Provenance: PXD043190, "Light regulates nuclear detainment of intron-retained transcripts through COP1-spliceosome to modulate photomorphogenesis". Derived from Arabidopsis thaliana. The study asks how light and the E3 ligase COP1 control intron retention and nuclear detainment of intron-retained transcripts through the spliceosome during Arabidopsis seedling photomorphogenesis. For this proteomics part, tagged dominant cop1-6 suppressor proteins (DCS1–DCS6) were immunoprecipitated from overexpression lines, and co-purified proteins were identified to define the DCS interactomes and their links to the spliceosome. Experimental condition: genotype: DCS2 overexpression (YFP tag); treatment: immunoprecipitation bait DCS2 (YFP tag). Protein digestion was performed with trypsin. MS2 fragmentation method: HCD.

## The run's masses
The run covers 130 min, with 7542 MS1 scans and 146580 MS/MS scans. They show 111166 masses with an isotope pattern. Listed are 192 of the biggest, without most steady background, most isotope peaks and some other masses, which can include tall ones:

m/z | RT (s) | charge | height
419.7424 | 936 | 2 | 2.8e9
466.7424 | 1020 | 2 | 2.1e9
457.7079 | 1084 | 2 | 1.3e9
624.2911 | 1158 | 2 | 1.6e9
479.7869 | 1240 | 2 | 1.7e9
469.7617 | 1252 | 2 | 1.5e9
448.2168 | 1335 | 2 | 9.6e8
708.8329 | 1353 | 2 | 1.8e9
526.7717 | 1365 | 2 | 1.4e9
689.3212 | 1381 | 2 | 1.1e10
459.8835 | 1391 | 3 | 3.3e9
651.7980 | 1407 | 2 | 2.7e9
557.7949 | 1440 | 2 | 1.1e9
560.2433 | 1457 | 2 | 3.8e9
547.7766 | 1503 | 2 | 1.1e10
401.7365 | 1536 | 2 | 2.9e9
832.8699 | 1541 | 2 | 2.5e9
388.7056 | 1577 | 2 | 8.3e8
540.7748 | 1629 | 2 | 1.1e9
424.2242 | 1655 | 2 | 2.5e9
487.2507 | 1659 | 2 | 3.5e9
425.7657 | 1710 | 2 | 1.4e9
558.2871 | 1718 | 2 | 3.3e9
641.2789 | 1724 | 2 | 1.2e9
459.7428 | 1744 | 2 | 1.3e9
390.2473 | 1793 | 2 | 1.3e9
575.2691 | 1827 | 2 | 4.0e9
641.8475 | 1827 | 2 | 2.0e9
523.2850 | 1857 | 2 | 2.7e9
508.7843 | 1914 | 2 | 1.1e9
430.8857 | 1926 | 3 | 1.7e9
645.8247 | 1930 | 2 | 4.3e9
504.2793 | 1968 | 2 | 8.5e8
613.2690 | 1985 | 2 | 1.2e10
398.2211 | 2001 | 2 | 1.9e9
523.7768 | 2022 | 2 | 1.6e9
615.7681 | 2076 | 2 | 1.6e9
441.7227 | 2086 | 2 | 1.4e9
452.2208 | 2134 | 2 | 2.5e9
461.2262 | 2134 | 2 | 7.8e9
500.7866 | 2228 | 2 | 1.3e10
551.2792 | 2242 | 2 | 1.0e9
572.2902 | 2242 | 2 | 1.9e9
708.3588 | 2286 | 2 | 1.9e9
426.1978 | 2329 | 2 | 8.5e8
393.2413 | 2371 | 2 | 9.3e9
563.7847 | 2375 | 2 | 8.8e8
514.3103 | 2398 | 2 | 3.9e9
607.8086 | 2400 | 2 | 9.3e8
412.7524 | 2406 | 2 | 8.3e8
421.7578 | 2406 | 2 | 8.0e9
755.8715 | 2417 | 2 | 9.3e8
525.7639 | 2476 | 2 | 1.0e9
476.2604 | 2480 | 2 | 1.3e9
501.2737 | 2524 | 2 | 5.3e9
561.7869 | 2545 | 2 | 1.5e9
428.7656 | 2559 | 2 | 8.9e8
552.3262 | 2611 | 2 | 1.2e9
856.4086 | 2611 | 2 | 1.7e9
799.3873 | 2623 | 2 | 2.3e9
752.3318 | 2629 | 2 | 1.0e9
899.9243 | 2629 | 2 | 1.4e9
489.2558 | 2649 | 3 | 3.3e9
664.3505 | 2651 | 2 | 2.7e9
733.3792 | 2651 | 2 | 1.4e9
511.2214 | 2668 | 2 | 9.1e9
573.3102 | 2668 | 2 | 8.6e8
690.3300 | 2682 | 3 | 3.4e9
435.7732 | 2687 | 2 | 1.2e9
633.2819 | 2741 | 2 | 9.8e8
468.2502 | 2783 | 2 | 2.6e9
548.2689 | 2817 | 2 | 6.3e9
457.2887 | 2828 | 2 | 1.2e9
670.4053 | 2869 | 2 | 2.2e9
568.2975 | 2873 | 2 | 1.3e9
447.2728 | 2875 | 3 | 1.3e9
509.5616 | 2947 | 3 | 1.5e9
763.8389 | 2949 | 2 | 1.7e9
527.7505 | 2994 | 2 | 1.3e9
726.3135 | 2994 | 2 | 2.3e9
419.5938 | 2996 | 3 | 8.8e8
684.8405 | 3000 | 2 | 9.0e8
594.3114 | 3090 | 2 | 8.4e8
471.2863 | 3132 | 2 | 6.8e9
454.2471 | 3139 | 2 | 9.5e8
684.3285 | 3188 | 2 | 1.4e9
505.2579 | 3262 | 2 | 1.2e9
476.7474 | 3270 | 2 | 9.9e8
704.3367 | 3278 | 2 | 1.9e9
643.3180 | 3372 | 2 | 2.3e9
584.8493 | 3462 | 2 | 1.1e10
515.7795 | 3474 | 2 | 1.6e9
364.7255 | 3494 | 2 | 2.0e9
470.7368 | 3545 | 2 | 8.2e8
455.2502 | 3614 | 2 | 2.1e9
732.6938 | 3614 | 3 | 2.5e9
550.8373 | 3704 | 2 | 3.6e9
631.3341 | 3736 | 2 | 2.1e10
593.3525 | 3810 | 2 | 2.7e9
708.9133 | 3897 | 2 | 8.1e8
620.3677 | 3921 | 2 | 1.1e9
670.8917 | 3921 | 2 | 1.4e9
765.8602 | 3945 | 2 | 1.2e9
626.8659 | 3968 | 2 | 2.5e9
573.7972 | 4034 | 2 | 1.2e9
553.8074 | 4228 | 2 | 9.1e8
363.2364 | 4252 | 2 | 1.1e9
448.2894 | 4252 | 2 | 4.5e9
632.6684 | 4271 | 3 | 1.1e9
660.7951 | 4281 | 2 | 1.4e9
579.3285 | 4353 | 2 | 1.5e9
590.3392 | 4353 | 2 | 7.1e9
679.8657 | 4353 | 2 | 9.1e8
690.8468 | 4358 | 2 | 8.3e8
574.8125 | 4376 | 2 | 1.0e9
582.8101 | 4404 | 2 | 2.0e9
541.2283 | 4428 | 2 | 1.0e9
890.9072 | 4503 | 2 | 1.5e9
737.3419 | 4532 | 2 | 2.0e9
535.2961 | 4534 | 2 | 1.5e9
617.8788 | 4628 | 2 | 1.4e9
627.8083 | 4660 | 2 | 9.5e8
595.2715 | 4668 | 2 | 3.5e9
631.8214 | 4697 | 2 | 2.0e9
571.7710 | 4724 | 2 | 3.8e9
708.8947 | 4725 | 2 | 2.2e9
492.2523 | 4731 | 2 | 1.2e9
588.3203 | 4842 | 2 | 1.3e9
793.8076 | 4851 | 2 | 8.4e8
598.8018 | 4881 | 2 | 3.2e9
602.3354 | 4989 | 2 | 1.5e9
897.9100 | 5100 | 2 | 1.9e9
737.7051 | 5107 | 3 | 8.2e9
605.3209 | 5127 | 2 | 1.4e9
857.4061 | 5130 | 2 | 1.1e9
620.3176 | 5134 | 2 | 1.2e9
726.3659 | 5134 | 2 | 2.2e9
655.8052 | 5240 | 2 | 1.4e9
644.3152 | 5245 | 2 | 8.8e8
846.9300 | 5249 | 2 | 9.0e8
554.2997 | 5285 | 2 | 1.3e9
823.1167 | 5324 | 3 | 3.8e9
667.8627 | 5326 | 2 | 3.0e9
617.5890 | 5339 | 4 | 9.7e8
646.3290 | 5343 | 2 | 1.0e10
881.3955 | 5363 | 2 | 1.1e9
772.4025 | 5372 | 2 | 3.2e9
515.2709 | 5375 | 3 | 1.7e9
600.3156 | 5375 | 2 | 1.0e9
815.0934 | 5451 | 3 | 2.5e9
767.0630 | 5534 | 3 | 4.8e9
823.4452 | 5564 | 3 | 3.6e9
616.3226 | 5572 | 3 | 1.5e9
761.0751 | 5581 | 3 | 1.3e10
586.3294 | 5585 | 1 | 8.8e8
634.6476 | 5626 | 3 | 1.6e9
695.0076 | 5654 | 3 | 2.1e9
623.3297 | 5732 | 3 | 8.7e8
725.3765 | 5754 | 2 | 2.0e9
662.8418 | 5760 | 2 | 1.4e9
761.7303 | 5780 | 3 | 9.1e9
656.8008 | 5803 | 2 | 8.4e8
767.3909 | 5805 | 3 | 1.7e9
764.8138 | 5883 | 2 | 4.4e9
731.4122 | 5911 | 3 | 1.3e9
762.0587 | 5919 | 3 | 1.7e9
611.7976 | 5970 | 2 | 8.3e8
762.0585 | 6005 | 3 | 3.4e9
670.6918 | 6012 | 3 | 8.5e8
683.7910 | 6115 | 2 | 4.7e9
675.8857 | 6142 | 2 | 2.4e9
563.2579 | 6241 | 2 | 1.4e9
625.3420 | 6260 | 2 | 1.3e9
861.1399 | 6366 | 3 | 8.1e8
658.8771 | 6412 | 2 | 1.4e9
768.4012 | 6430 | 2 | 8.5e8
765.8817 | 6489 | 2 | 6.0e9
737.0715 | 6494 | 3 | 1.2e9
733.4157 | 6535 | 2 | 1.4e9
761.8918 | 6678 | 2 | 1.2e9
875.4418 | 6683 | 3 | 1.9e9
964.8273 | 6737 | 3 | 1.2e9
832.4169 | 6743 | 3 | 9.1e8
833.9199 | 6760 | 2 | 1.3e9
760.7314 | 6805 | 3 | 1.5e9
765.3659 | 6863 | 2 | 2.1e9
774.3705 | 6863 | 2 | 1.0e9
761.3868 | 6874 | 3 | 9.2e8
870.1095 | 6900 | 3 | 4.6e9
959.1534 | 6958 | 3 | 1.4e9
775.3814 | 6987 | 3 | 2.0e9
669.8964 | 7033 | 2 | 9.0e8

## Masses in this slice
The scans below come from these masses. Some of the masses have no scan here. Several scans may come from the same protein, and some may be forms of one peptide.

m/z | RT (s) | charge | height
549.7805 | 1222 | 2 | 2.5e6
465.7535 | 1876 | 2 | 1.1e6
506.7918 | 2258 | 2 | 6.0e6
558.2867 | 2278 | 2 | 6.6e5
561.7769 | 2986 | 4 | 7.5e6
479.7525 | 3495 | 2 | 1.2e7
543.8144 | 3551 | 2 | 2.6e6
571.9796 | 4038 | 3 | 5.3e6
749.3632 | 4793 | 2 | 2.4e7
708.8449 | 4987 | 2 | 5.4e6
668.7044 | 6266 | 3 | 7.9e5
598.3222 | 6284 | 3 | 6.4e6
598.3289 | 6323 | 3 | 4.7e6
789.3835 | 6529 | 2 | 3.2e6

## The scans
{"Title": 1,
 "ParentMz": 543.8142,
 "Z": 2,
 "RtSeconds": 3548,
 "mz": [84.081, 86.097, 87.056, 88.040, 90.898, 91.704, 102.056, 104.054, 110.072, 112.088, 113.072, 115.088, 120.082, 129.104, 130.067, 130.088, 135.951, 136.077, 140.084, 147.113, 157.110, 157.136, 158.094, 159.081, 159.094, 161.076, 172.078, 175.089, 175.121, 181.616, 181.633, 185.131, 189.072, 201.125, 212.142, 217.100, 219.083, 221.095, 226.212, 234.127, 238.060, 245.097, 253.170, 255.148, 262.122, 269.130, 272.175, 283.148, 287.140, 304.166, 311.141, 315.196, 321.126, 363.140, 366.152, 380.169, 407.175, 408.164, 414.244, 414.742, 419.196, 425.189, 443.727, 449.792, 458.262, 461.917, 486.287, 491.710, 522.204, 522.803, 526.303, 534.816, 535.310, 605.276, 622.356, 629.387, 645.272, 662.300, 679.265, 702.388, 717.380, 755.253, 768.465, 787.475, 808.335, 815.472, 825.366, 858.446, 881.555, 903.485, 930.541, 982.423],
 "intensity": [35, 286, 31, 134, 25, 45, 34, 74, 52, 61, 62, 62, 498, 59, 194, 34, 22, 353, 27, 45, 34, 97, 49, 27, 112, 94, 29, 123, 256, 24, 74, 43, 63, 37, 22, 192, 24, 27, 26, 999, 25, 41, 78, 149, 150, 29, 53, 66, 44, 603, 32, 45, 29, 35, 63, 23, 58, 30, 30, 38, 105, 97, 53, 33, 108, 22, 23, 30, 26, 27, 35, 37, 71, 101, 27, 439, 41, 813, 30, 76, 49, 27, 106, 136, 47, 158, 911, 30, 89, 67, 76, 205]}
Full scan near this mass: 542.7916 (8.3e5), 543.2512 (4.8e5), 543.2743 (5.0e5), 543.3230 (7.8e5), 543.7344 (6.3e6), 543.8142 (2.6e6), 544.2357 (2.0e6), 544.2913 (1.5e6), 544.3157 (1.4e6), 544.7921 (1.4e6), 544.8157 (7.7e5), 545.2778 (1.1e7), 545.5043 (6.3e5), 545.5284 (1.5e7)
Peptide: GMIRPFLPR - strong
Protein: Chloroplast envelope quinone oxidoreductase homolog (CEQORH, Q9SV68)
Assignments: L/I immonium = 86.097 | M immonium = 104.054 | R-NH3 immonium = 112.088 | F immonium = 120.082 | y1-H2O = 157.110 | y1-NH3 = 158.094 | a2 = 161.076 | y1 = 175.121 | b2 = 189.072 | y2-NH3 = 255.148 | y2 = 272.175 | y5^2+ = 315.196 | y7^2+ = 449.792 | b4 = 458.262 | precursor-H2O^2+ = 534.816 | precursor-NH3^2+ = 535.310 | y5 = 629.387 | b6 = 702.388 | y6-NH3 = 768.465 | a7 = 787.475 | b7 = 815.472 | y7-NH3 = 881.555
Likely interfering peptide: NFYGWDER [z=2] - b2 = 262.122 | y2 = 304.166 | y3 = 419.196 | b3 = 425.189 | y4 = 605.276 | y5 = 662.300 | y6 = 825.366

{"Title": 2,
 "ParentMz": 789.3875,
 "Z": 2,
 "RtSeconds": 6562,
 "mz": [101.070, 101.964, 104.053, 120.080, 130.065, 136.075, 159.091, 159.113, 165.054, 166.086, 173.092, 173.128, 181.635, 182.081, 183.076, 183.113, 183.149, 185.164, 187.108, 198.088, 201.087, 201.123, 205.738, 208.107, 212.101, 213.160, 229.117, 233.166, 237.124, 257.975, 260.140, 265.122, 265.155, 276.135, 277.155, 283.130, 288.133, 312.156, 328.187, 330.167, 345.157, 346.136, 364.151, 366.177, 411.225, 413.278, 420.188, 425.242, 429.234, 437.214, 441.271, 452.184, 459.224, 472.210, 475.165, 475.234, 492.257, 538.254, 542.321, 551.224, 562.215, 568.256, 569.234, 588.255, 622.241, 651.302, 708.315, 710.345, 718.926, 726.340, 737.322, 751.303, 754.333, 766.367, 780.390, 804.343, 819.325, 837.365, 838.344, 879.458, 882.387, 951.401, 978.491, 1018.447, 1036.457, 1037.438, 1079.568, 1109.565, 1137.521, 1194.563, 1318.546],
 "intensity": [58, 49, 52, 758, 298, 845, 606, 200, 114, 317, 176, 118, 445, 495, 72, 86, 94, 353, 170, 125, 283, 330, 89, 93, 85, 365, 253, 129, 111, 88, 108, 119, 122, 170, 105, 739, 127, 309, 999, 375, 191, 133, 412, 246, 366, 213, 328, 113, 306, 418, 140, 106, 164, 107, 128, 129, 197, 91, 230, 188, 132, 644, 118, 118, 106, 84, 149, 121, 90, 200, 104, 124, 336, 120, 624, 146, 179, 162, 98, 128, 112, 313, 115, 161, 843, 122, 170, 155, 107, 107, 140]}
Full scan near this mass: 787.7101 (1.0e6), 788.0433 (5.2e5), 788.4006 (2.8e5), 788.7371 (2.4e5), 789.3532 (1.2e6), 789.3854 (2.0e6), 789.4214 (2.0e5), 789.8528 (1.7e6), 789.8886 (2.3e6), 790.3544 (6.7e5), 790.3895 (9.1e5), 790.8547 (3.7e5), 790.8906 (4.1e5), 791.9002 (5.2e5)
Peptide: VIDITPGPNAMWTY - very strong
Protein: Chloroplast envelope quinone oxidoreductase homolog (CEQORH, Q9SV68)
Assignments: M immonium = 104.053 | Y immonium = 136.075 | W immonium = 159.091 | y1 = 182.081 | a2 = 185.164 | b2 = 213.160 | y2-H2O = 265.122 | y2 = 283.130 | int. DIT-H2O = 312.156 | b3 = 328.187 | int. DIT = 330.167 | int. PGPN = 366.177 | a4 = 413.278 | int. PGPNA = 437.214 | b4 = 441.271 | b5 = 542.321 | int. PGPNAM = 568.256 | precursor-H2O^2+ = 780.390 | y7 = 882.387 | y9-H2O = 1018.447 | y9 = 1036.457 | b11 = 1109.565 | y10 = 1137.521

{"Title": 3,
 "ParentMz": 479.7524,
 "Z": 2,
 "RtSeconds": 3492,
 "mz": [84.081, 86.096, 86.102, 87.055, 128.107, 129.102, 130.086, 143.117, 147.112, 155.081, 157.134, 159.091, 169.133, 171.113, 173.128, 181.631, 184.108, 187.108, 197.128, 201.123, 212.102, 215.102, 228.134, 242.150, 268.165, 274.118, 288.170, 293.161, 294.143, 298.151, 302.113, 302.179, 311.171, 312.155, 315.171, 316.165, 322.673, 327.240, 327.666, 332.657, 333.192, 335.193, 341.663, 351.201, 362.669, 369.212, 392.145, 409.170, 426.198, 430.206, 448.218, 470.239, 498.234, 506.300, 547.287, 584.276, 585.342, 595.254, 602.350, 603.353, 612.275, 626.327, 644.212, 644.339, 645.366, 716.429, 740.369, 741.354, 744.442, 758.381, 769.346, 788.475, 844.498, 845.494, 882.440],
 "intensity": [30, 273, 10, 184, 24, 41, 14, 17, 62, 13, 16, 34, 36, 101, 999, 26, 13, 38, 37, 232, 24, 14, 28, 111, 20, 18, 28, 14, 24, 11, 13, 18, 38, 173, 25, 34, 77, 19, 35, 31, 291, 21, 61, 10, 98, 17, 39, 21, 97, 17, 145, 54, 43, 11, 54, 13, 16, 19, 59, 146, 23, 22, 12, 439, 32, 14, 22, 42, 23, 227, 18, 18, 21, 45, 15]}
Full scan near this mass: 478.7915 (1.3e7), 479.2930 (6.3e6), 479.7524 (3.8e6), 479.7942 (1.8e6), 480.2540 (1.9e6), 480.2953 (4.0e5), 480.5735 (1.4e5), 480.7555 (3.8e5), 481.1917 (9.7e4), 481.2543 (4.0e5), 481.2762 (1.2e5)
Peptide: SLNPVDWK - very strong
Protein: Chloroplast envelope quinone oxidoreductase homolog (CEQORH, Q9SV68)
Assignments: K-NH3 immonium = 84.081 | L/I immonium = 86.096 | N immonium = 87.055 | y1-H2O = 129.102 | y1-NH3 = 130.086 | y1 = 147.112 | W immonium = 159.091 | int. PV-CO = 169.133 | a2 = 173.128 | int. NP-CO = 184.108 | int. VD-CO = 187.108 | int. PV = 197.128 | b2 = 201.123 | int. NP = 212.102 | int. VD = 215.102 | int. LN = 228.134 | int. DW-CO = 274.118 | int. DW = 302.113 | int. NPV = 311.171 | int. PVD = 312.155 | y2-NH3 = 316.165 | y5^2+ = 322.673 | y2 = 333.192 | int. NPVD = 426.198 | y3-H2O = 430.206 | y3 = 448.218 | int. PVDW = 498.234 | y4 = 547.287 | y5 = 644.339 | y6-H2O = 740.369 | y6-NH3 = 741.354 | y6 = 758.381

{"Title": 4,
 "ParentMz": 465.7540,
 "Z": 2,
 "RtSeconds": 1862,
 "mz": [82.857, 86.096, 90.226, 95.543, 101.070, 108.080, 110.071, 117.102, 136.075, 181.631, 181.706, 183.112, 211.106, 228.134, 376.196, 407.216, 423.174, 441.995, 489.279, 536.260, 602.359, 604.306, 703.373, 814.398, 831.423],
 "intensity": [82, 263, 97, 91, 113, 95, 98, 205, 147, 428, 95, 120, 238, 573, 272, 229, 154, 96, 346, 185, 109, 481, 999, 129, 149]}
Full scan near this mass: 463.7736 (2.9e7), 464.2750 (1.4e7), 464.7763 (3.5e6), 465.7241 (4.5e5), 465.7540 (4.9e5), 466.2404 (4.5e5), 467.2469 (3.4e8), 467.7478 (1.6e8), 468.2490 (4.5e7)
Peptide: VQVDISGGR - very strong
Protein: Small ribosomal subunit protein eS7z (RPS7A, Q9C514)
Assignments: L/I immonium = 86.096 | Q immonium = 101.070 | b2-NH3 = 211.106 | b2 = 228.134 | y4 = 376.196 | y8-H2O^2+ = 407.216 | y5 = 489.279 | y6 = 604.306 | y7 = 703.373 | y8-NH3 = 814.398

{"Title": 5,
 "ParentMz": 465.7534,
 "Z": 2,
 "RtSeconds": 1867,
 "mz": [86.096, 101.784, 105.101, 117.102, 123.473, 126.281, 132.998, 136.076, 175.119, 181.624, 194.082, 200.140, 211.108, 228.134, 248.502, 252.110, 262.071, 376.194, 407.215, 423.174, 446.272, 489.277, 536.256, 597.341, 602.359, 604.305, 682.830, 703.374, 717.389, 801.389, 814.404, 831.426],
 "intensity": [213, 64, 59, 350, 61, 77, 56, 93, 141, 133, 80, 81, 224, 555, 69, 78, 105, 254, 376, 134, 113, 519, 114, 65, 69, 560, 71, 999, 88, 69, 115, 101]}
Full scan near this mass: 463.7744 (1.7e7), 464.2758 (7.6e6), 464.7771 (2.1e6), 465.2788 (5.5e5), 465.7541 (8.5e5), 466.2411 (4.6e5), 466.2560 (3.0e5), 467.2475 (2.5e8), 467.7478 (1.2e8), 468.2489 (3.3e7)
Same precursor as scan 4 and at about the same time. The peaks in common include that scan's b2, y4, y5, y6 and y7.
Peptide: VQVDISGGR - very strong
Protein: Small ribosomal subunit protein eS7z (RPS7A, Q9C514)
Assignments: L/I immonium = 86.096 | y1 = 175.119 | a2 = 200.140 | b2-NH3 = 211.108 | b2 = 228.134 | y4 = 376.194 | y8-H2O^2+ = 407.215 | y5 = 489.277 | y6 = 604.305 | y7 = 703.374 | y8-NH3 = 814.404 | y8 = 831.426

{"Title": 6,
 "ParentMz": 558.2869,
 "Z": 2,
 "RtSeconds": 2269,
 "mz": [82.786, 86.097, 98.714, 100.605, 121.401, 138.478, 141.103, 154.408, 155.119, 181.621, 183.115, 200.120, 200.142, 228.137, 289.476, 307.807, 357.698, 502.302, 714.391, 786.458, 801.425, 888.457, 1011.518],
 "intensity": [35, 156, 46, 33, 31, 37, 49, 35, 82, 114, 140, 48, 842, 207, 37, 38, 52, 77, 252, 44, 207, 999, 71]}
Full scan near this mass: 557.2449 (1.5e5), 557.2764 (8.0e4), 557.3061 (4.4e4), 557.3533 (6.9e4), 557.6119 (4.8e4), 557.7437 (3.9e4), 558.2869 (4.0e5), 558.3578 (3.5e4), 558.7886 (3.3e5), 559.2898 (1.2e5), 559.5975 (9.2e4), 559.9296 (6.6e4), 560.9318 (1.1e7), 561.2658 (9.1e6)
Peptide: NISSPDEVVR - strong
Protein: Nucleolar complex-associated protein 3 (NOC3, F4IDJ0)
Assignments: L/I immonium = 86.097 | a2 = 200.142 | b2 = 228.137 | y6^2+ = 357.698 | y4 = 502.302 | y6 = 714.391 | y7 = 801.425 | y8 = 888.457

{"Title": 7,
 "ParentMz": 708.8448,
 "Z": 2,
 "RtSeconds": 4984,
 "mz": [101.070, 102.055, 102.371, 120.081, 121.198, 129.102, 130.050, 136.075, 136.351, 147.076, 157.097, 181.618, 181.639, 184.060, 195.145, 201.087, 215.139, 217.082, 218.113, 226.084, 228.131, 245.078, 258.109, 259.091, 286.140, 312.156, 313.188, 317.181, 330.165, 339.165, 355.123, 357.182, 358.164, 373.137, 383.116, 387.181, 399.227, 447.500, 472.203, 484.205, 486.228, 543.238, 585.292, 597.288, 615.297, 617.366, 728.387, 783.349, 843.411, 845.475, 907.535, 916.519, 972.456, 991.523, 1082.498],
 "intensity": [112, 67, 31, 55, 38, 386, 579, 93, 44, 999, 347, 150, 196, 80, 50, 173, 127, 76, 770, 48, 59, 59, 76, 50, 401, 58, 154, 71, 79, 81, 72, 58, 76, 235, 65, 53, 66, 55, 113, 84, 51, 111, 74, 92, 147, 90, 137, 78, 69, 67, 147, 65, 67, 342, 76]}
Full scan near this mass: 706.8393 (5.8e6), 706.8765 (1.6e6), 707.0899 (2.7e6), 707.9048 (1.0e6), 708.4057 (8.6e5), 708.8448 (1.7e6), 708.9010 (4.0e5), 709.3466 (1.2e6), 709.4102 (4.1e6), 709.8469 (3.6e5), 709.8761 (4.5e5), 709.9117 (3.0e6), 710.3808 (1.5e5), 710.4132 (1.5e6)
Peptide: GVELSELDEQVAQ - very strong
Protein: Small ribosomal subunit protein eS7z (RPS7A, Q9C514)
Assignments: Q immonium = 101.070 | E immonium = 102.055 | a2 = 129.102 | y1-NH3 = 130.050 | y1 = 147.076 | b2 = 157.097 | y2-NH3 = 201.087 | int. SE = 217.082 | y2 = 218.113 | int. DE = 245.078 | int. EQ = 258.109 | b3 = 286.140 | int. ELS-H2O = 312.156 | y3 = 317.181 | int. ELS = 330.165 | int. DEQ-H2O = 355.123 | int. DEQ = 373.137 | b4 = 399.227 | int. DEQV = 472.203 | b6-H2O = 597.288 | b6 = 615.297 | b7 = 728.387 | b8 = 843.411 | b9 = 972.456 | b10-H2O = 1082.498

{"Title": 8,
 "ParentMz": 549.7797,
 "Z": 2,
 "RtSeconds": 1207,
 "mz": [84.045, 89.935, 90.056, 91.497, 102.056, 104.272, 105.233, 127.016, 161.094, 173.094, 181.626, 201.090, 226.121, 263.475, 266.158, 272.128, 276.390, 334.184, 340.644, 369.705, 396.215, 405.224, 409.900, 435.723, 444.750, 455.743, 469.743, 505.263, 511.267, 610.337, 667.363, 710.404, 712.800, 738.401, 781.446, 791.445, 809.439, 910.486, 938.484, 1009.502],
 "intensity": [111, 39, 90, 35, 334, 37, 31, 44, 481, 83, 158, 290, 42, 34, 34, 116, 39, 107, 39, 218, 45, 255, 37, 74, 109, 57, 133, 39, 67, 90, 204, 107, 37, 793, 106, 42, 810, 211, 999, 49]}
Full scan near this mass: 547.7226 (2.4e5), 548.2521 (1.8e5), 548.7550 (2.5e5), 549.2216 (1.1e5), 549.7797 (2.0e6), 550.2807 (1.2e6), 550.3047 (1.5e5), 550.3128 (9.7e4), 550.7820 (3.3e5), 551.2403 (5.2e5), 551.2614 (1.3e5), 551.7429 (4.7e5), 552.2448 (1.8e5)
Peptide: RPQEVGAAEAA - very strong
Protein: Chloroplast envelope quinone oxidoreductase homolog (CEQORH, Q9SV68)
Assignments: E-H2O immonium = 84.045 | y1 = 90.056 | E immonium = 102.056 | y2 = 161.094 | int. AE-CO = 173.094 | int. AE = 201.090 | int. PQ = 226.121 | y3-H2O = 272.128 | b6^2+ = 334.184 | b7^2+ = 369.705 | b8-H2O^2+ = 396.215 | b8^2+ = 405.224 | b9^2+ = 469.743 | b10^2+ = 505.263 | b4 = 511.267 | b5 = 610.337 | b6 = 667.363 | a7 = 710.404 | b7 = 738.401 | a8 = 781.446 | b8 = 809.439 | a9 = 910.486 | b9 = 938.484 | b10 = 1009.502

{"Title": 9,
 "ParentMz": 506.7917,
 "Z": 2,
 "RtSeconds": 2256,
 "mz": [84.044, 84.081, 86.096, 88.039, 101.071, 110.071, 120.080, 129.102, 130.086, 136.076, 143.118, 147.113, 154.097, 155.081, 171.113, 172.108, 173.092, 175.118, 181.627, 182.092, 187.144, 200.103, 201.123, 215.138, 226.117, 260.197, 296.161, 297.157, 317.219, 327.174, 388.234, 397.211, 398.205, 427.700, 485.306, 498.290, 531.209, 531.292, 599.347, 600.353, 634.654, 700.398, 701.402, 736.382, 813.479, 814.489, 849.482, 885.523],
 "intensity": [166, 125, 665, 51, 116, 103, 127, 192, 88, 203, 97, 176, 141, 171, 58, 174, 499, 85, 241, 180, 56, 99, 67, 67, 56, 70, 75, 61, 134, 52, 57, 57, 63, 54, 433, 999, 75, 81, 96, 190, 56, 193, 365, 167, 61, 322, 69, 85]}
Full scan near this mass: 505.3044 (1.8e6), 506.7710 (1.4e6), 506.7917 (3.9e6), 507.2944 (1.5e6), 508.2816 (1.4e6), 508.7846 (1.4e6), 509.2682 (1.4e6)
Peptide: QALTNPAGLK - very strong
Protein: Chloroplast envelope quinone oxidoreductase homolog (CEQORH, Q9SV68)
Assignments: Q-NH3 immonium = 84.044 | K-NH3 immonium = 84.081 | L/I immonium = 86.096 | a1 = 101.071 | y1-H2O = 129.102 | y1-NH3 = 130.086 | y1 = 147.113 | a2 = 172.108 | b2-H2O = 182.092 | b2 = 200.103 | int. PAG = 226.117 | y2 = 260.197 | b3-NH3 = 296.161 | y3 = 317.219 | b4-NH3 = 397.211 | y5 = 485.306 | y6 = 599.347 | y7 = 700.398 | y8 = 813.479

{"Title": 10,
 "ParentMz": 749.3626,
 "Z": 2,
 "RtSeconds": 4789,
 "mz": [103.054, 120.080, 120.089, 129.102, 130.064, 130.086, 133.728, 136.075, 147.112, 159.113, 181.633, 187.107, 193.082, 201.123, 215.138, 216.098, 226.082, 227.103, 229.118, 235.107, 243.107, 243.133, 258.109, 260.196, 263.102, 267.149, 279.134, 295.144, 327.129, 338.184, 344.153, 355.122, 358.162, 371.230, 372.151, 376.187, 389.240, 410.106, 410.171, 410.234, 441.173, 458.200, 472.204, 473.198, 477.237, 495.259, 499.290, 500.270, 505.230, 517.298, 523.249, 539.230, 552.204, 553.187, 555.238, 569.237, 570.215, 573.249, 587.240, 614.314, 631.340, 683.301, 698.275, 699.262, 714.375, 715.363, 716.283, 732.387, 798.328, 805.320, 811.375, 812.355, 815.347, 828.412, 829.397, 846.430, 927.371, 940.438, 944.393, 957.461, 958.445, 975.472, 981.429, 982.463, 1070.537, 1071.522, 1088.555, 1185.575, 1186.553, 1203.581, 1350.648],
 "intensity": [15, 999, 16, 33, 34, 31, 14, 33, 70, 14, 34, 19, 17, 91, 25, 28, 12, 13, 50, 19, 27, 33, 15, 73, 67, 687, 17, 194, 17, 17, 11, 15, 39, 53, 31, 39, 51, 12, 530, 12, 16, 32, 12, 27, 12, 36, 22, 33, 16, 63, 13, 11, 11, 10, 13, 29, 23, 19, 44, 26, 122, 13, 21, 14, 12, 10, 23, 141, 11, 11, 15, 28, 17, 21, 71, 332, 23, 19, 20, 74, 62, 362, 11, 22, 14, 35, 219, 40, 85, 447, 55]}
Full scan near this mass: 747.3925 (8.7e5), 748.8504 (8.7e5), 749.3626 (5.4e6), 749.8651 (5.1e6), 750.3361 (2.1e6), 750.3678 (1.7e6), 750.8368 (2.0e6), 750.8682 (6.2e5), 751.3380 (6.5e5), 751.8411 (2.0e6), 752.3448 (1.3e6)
Peptide: FFDLENTNQELK - very strong
Protein: Small ribosomal subunit protein eS7z (RPS7A, Q9C514)
Assignments: F immonium = 120.080 | y1-H2O = 129.102 | y1-NH3 = 130.086 | y1 = 147.112 | int. DL-CO = 201.123 | int. LE-CO = 215.138 | int. NT = 216.098 | int. DL = 229.118 | int. FD-CO = 235.107 | int. NQ = 243.107 | int. LE = 243.133 | int. QE = 258.109 | y2 = 260.196 | int. FD = 263.102 | a2 = 267.149 | b2 = 295.144 | int. TNQ = 344.153 | int. DLE = 358.162 | y3-H2O = 371.230 | int. NQE = 372.151 | int. FDL = 376.187 | y3 = 389.240 | b3 = 410.171 | int. NTNQ = 458.200 | int. DLEN = 472.204 | int. TNQE = 473.198 | a4 = 495.259 | y4-H2O = 499.290 | y4-NH3 = 500.270 | int. FDLE = 505.230 | y4 = 517.298 | b4 = 523.249 | y5-NH3 = 614.314 | y5 = 631.340 | y6-H2O = 714.375 | y6-NH3 = 715.363 | y6 = 732.387 | y7-H2O = 828.412 | y7-NH3 = 829.397 | y7 = 846.430 | y8-H2O = 957.461 | y8-NH3 = 958.445 | y8 = 975.472 | b8 = 981.429 | y9-H2O = 1070.537 | y9-NH3 = 1071.522 | y9 = 1088.555 | y10-H2O = 1185.575 | y10-NH3 = 1186.553 | y10 = 1203.581 | y11 = 1350.648

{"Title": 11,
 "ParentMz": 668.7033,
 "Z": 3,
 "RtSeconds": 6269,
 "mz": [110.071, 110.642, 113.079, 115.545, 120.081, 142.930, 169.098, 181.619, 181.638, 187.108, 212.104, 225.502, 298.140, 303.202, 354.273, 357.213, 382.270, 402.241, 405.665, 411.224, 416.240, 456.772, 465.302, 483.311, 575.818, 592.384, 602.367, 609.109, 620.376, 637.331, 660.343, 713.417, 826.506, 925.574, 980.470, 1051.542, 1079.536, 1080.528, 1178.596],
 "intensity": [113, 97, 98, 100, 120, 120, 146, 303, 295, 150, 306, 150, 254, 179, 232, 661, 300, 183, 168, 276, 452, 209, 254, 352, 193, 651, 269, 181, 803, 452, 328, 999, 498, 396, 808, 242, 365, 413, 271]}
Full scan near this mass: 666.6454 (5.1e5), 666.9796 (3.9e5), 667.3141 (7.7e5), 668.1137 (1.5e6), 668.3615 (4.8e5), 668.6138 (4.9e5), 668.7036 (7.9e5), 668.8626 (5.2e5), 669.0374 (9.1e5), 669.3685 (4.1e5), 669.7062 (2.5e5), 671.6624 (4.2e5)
Peptide: SVHEAILDDVVLPAEIVGK - strong
Protein: Small ribosomal subunit protein eS7z (RPS7A, Q9C514)
Assignments: H immonium = 110.071 | b2-H2O = 169.098 | b2 = 187.108 | int. PAE = 298.140 | y3 = 303.202 | y7^2+ = 357.213 | int. LPAE = 411.224 | b6 = 637.331 | y7 = 713.417 | y8 = 826.506 | y9 = 925.574 | b9 = 980.470 | a10 = 1051.542 | b10 = 1079.536 | b11 = 1178.596

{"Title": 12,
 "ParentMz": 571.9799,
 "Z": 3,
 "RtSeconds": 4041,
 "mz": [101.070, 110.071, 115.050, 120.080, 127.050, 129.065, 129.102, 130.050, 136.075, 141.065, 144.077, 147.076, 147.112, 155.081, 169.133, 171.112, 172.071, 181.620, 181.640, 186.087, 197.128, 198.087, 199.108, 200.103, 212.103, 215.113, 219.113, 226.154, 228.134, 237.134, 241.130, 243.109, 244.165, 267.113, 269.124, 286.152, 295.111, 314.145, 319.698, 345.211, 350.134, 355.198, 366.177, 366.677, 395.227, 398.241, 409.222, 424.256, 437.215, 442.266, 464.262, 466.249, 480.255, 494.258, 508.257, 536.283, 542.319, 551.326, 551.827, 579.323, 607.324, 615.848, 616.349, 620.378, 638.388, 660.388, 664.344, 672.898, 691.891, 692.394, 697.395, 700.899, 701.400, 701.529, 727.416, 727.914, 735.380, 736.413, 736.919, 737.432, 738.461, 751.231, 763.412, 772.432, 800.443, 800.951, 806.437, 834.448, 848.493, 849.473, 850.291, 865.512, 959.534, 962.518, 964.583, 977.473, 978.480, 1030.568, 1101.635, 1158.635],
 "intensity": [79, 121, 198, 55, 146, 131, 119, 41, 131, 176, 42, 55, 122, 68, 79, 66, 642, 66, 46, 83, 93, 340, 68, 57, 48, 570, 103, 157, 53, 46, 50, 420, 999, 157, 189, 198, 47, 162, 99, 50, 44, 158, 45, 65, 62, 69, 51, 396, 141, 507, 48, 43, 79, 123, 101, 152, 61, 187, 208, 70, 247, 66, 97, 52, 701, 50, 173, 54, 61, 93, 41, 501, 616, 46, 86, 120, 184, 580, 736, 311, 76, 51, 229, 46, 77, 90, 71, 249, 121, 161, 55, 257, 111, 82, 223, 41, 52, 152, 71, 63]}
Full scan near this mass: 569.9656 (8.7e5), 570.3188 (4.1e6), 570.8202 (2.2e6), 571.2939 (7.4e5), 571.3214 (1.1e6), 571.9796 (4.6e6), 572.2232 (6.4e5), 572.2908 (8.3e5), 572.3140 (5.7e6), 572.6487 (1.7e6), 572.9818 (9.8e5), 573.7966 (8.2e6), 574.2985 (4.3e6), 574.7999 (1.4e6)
Peptide: GGGAAGLEHVQVPVPTPK - very strong
Protein: Chloroplast envelope quinone oxidoreductase homolog (CEQORH, Q9SV68)
Assignments: Q immonium = 101.070 | H immonium = 110.071 | b2 = 115.050 | int. GA = 129.065 | y1-H2O = 129.102 | a3 = 144.077 | y1 = 147.112 | int. VP-CO = 169.133 | int. GL = 171.112 | b3 = 172.071 | int. GGA = 186.087 | int. VP = 197.128 | int. PT = 199.108 | int. GAA = 200.103 | a4 = 215.113 | y2-H2O = 226.154 | int. VQ = 228.134 | int. HV = 237.134 | b4 = 243.109 | y2 = 244.165 | a5 = 286.152 | b5 = 314.145 | y6^2+ = 319.698 | y3 = 345.211 | int. EHV = 366.177 | b9-H2O^2+ = 366.677 | int. PVPT = 395.227 | y4-H2O = 424.256 | int. GLEH = 437.215 | y4 = 442.266 | int. HVQV = 464.262 | b7-H2O = 466.249 | y10-H2O^2+ = 542.319 | y10^2+ = 551.326 | y10^2+ iso1 = 551.827 | y11-NH3^2+ = 607.324 | y11^2+ = 615.848 | y11^2+ iso1 = 616.349 | y6-H2O = 620.378 | y6 = 638.388 | y13-H2O^2+ = 691.891 | y13-NH3^2+ = 692.394 | y13^2+ = 700.899 | y13^2+ iso1 = 701.400 | y14-H2O^2+ = 727.416 | y14-NH3^2+ = 727.914 | y14^2+ = 736.413 | y14^2+ iso1 = 736.919 | y15-NH3^2+ = 763.412 | y16^2+ = 800.443 | y16^2+ iso1 = 800.951 | y8-NH3 = 848.493 | y8 = 865.512 | y9 = 964.583 | b11 = 977.473 | y10 = 1101.635

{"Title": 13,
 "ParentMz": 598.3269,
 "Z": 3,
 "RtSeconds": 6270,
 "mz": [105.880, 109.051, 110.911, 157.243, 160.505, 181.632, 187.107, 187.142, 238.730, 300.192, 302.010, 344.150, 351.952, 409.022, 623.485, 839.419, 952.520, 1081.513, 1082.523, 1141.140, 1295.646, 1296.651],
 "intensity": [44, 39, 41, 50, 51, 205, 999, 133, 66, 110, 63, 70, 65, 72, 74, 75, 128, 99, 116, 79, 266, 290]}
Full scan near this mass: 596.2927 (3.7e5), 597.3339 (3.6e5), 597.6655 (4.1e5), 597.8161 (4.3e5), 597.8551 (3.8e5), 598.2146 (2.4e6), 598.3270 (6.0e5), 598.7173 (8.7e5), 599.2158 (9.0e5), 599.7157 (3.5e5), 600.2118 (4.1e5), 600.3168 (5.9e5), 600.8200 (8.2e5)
Peptide: TLTSVHEAILDDVVLPA - strong
Protein: Small ribosomal subunit protein eS7z (RPS7A, Q9C514)
Assignments: y2 = 187.107 | a2 = 187.142 | y3 = 300.192 | b8 = 839.419 | b9 = 952.520 | b12 = 1295.646 | b12 iso1 = 1296.651

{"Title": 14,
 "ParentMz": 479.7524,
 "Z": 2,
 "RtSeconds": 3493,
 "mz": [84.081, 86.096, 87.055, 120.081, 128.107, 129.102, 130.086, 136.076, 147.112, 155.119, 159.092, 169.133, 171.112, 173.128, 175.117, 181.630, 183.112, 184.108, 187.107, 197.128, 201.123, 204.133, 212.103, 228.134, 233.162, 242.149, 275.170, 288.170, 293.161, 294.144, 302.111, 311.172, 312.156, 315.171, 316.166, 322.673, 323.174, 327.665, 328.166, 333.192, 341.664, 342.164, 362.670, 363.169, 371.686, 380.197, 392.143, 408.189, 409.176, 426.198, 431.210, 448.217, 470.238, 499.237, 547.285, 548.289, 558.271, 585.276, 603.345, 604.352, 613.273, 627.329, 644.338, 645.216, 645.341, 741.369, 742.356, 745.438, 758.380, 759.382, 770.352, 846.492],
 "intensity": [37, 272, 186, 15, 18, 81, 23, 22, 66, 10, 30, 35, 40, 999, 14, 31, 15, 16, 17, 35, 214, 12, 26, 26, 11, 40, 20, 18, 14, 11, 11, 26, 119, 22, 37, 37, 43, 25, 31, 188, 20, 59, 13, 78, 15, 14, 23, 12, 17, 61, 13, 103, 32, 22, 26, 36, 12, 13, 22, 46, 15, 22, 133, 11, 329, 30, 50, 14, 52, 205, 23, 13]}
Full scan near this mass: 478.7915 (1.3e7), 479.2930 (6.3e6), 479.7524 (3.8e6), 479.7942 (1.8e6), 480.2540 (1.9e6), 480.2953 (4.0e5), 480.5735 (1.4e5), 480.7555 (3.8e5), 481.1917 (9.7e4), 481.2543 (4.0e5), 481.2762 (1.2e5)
Same precursor as scan 3 and at about the same time. Recurring here: that scan's b2, y1, y2, y3, y4, y5, y5^2+ and y6.
Peptide: SLNPVDWK - very strong
Protein: Chloroplast envelope quinone oxidoreductase homolog (CEQORH, Q9SV68)
Assignments: K-NH3 immonium = 84.081 | L/I immonium = 86.096 | N immonium = 87.055 | y1-H2O = 129.102 | y1-NH3 = 130.086 | y1 = 147.112 | W immonium = 159.092 | int. PV-CO = 169.133 | a2 = 173.128 | b2-H2O = 183.112 | int. NP-CO = 184.108 | int. PV = 197.128 | b2 = 201.123 | int. NP = 212.103 | int. LN = 228.134 | int. DW = 302.111 | int. NPV = 311.172 | int. PVD = 312.156 | y2-NH3 = 316.166 | y5^2+ = 322.673 | y2 = 333.192 | int. NPVD = 426.198 | y3 = 448.217 | y4 = 547.285 | y5 = 644.338 | y6 = 758.380

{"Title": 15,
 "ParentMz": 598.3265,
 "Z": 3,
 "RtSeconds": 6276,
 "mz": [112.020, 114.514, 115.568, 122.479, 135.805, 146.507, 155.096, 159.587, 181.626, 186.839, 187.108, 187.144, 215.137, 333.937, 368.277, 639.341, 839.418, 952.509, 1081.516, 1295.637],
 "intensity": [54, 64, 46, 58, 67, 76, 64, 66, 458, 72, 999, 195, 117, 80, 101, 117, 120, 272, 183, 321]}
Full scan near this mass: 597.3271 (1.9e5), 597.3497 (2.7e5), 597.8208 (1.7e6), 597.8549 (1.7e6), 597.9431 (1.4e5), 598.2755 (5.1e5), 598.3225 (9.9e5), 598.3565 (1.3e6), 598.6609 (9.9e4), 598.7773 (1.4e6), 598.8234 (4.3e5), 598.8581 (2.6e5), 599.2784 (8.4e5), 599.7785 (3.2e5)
The same precursor as scan 13 and at about the same time. Shared peaks include scan 13's b8, b9, b12 and y2.
Peptide: TLTSVHEAILDDVVLPA - strong
Protein: Small ribosomal subunit protein eS7z (RPS7A, Q9C514)
Assignments: y2 = 187.108 | a2 = 187.144 | b2 = 215.137 | b6 = 639.341 | b8 = 839.418 | b9 = 952.509 | b12 = 1295.637

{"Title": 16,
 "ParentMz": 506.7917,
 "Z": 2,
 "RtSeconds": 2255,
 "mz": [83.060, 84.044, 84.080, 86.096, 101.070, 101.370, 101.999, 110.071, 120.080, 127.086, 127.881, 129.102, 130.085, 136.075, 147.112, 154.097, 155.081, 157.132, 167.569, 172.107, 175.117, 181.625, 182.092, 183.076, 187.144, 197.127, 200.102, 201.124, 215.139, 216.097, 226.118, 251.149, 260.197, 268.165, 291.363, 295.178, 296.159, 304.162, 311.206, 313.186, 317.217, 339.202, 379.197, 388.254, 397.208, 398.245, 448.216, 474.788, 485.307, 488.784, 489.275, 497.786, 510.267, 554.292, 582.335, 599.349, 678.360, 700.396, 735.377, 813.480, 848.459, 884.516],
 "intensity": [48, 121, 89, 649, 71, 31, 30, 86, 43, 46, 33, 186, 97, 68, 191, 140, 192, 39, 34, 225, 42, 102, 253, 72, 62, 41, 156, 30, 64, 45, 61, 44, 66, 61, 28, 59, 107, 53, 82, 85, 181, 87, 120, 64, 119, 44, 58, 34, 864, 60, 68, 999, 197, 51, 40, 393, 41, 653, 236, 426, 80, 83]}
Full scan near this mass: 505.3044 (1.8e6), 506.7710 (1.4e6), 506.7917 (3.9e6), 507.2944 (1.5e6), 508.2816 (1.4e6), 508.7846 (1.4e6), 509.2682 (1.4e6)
The same precursor as scan 9 and at about the same time. Recurring here: that scan's b2, y1, y2, y3, y5, y6, y7 and y8.
Peptide: QALTNPAGLK - very strong
Protein: Chloroplast envelope quinone oxidoreductase homolog (CEQORH, Q9SV68)
Assignments: Q-NH3 immonium = 84.044 | K-NH3 immonium = 84.080 | L/I immonium = 86.096 | a1 = 101.070 | y1-H2O = 129.102 | y1-NH3 = 130.085 | y1 = 147.112 | a2 = 172.107 | b2-H2O = 182.092 | b2-NH3 = 183.076 | int. LT-CO = 187.144 | int. LT-H2O = 197.127 | b2 = 200.102 | int. LT = 215.139 | int. TN = 216.097 | int. PAG = 226.118 | y2 = 260.197 | b3-H2O = 295.178 | b3-NH3 = 296.159 | b3 = 313.186 | y3 = 317.217 | int. PAGL = 339.202 | y4 = 388.254 | b4-NH3 = 397.208 | y5 = 485.307 | precursor-H2O^2+ = 497.786 | b5-H2O = 510.267 | y6 = 599.349 | b7-H2O = 678.360 | y7 = 700.396 | b8-H2O = 735.377 | y8 = 813.480 | b9-H2O = 848.459 | y9 = 884.516

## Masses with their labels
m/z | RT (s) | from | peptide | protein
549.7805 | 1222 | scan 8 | RPQEVGAAEAA | CEQORH
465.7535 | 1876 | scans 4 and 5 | VQVDISGGR | RPS7A
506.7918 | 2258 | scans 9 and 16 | QALTNPAGLK | CEQORH
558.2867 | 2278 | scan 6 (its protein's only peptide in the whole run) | NISSPDEVVR | NOC3 (rests on one peptide)
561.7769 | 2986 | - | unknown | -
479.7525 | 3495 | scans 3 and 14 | SLNPVDWK | CEQORH
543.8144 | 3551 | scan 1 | GMIRPFLPR | CEQORH
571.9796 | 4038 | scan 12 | GGGAAGLEHVQVPVPTPK | CEQORH
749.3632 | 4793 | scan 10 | FFDLENTNQELK | RPS7A
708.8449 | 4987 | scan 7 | GVELSELDEQVAQ | RPS7A
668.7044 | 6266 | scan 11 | SVHEAILDDVVLPAEIVGK | RPS7A
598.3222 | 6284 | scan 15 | TLTSVHEAILDDVVLPA | RPS7A
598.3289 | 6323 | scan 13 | TLTSVHEAILDDVVLPA | RPS7A
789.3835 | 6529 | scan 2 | VIDITPGPNAMWTY | CEQORH

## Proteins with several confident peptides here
- Scans 1, 2, 3, 8, 9, 12, 14 and 16: 6 peptides of Chloroplast envelope quinone oxidoreductase homolog (CEQORH, Q9SV68). These scans cover residues 15-32, 44-51, 55-63, 119-129, 140-149 and 247-260 of its 329 residues.
- Scans 4, 5, 7, 10, 11, 13 and 15: 5 peptides of Small ribosomal subunit protein eS7z (RPS7A, Q9C514). These scans cover residues 13-25, 27-38, 50-58 and 118-139 of its 191 residues.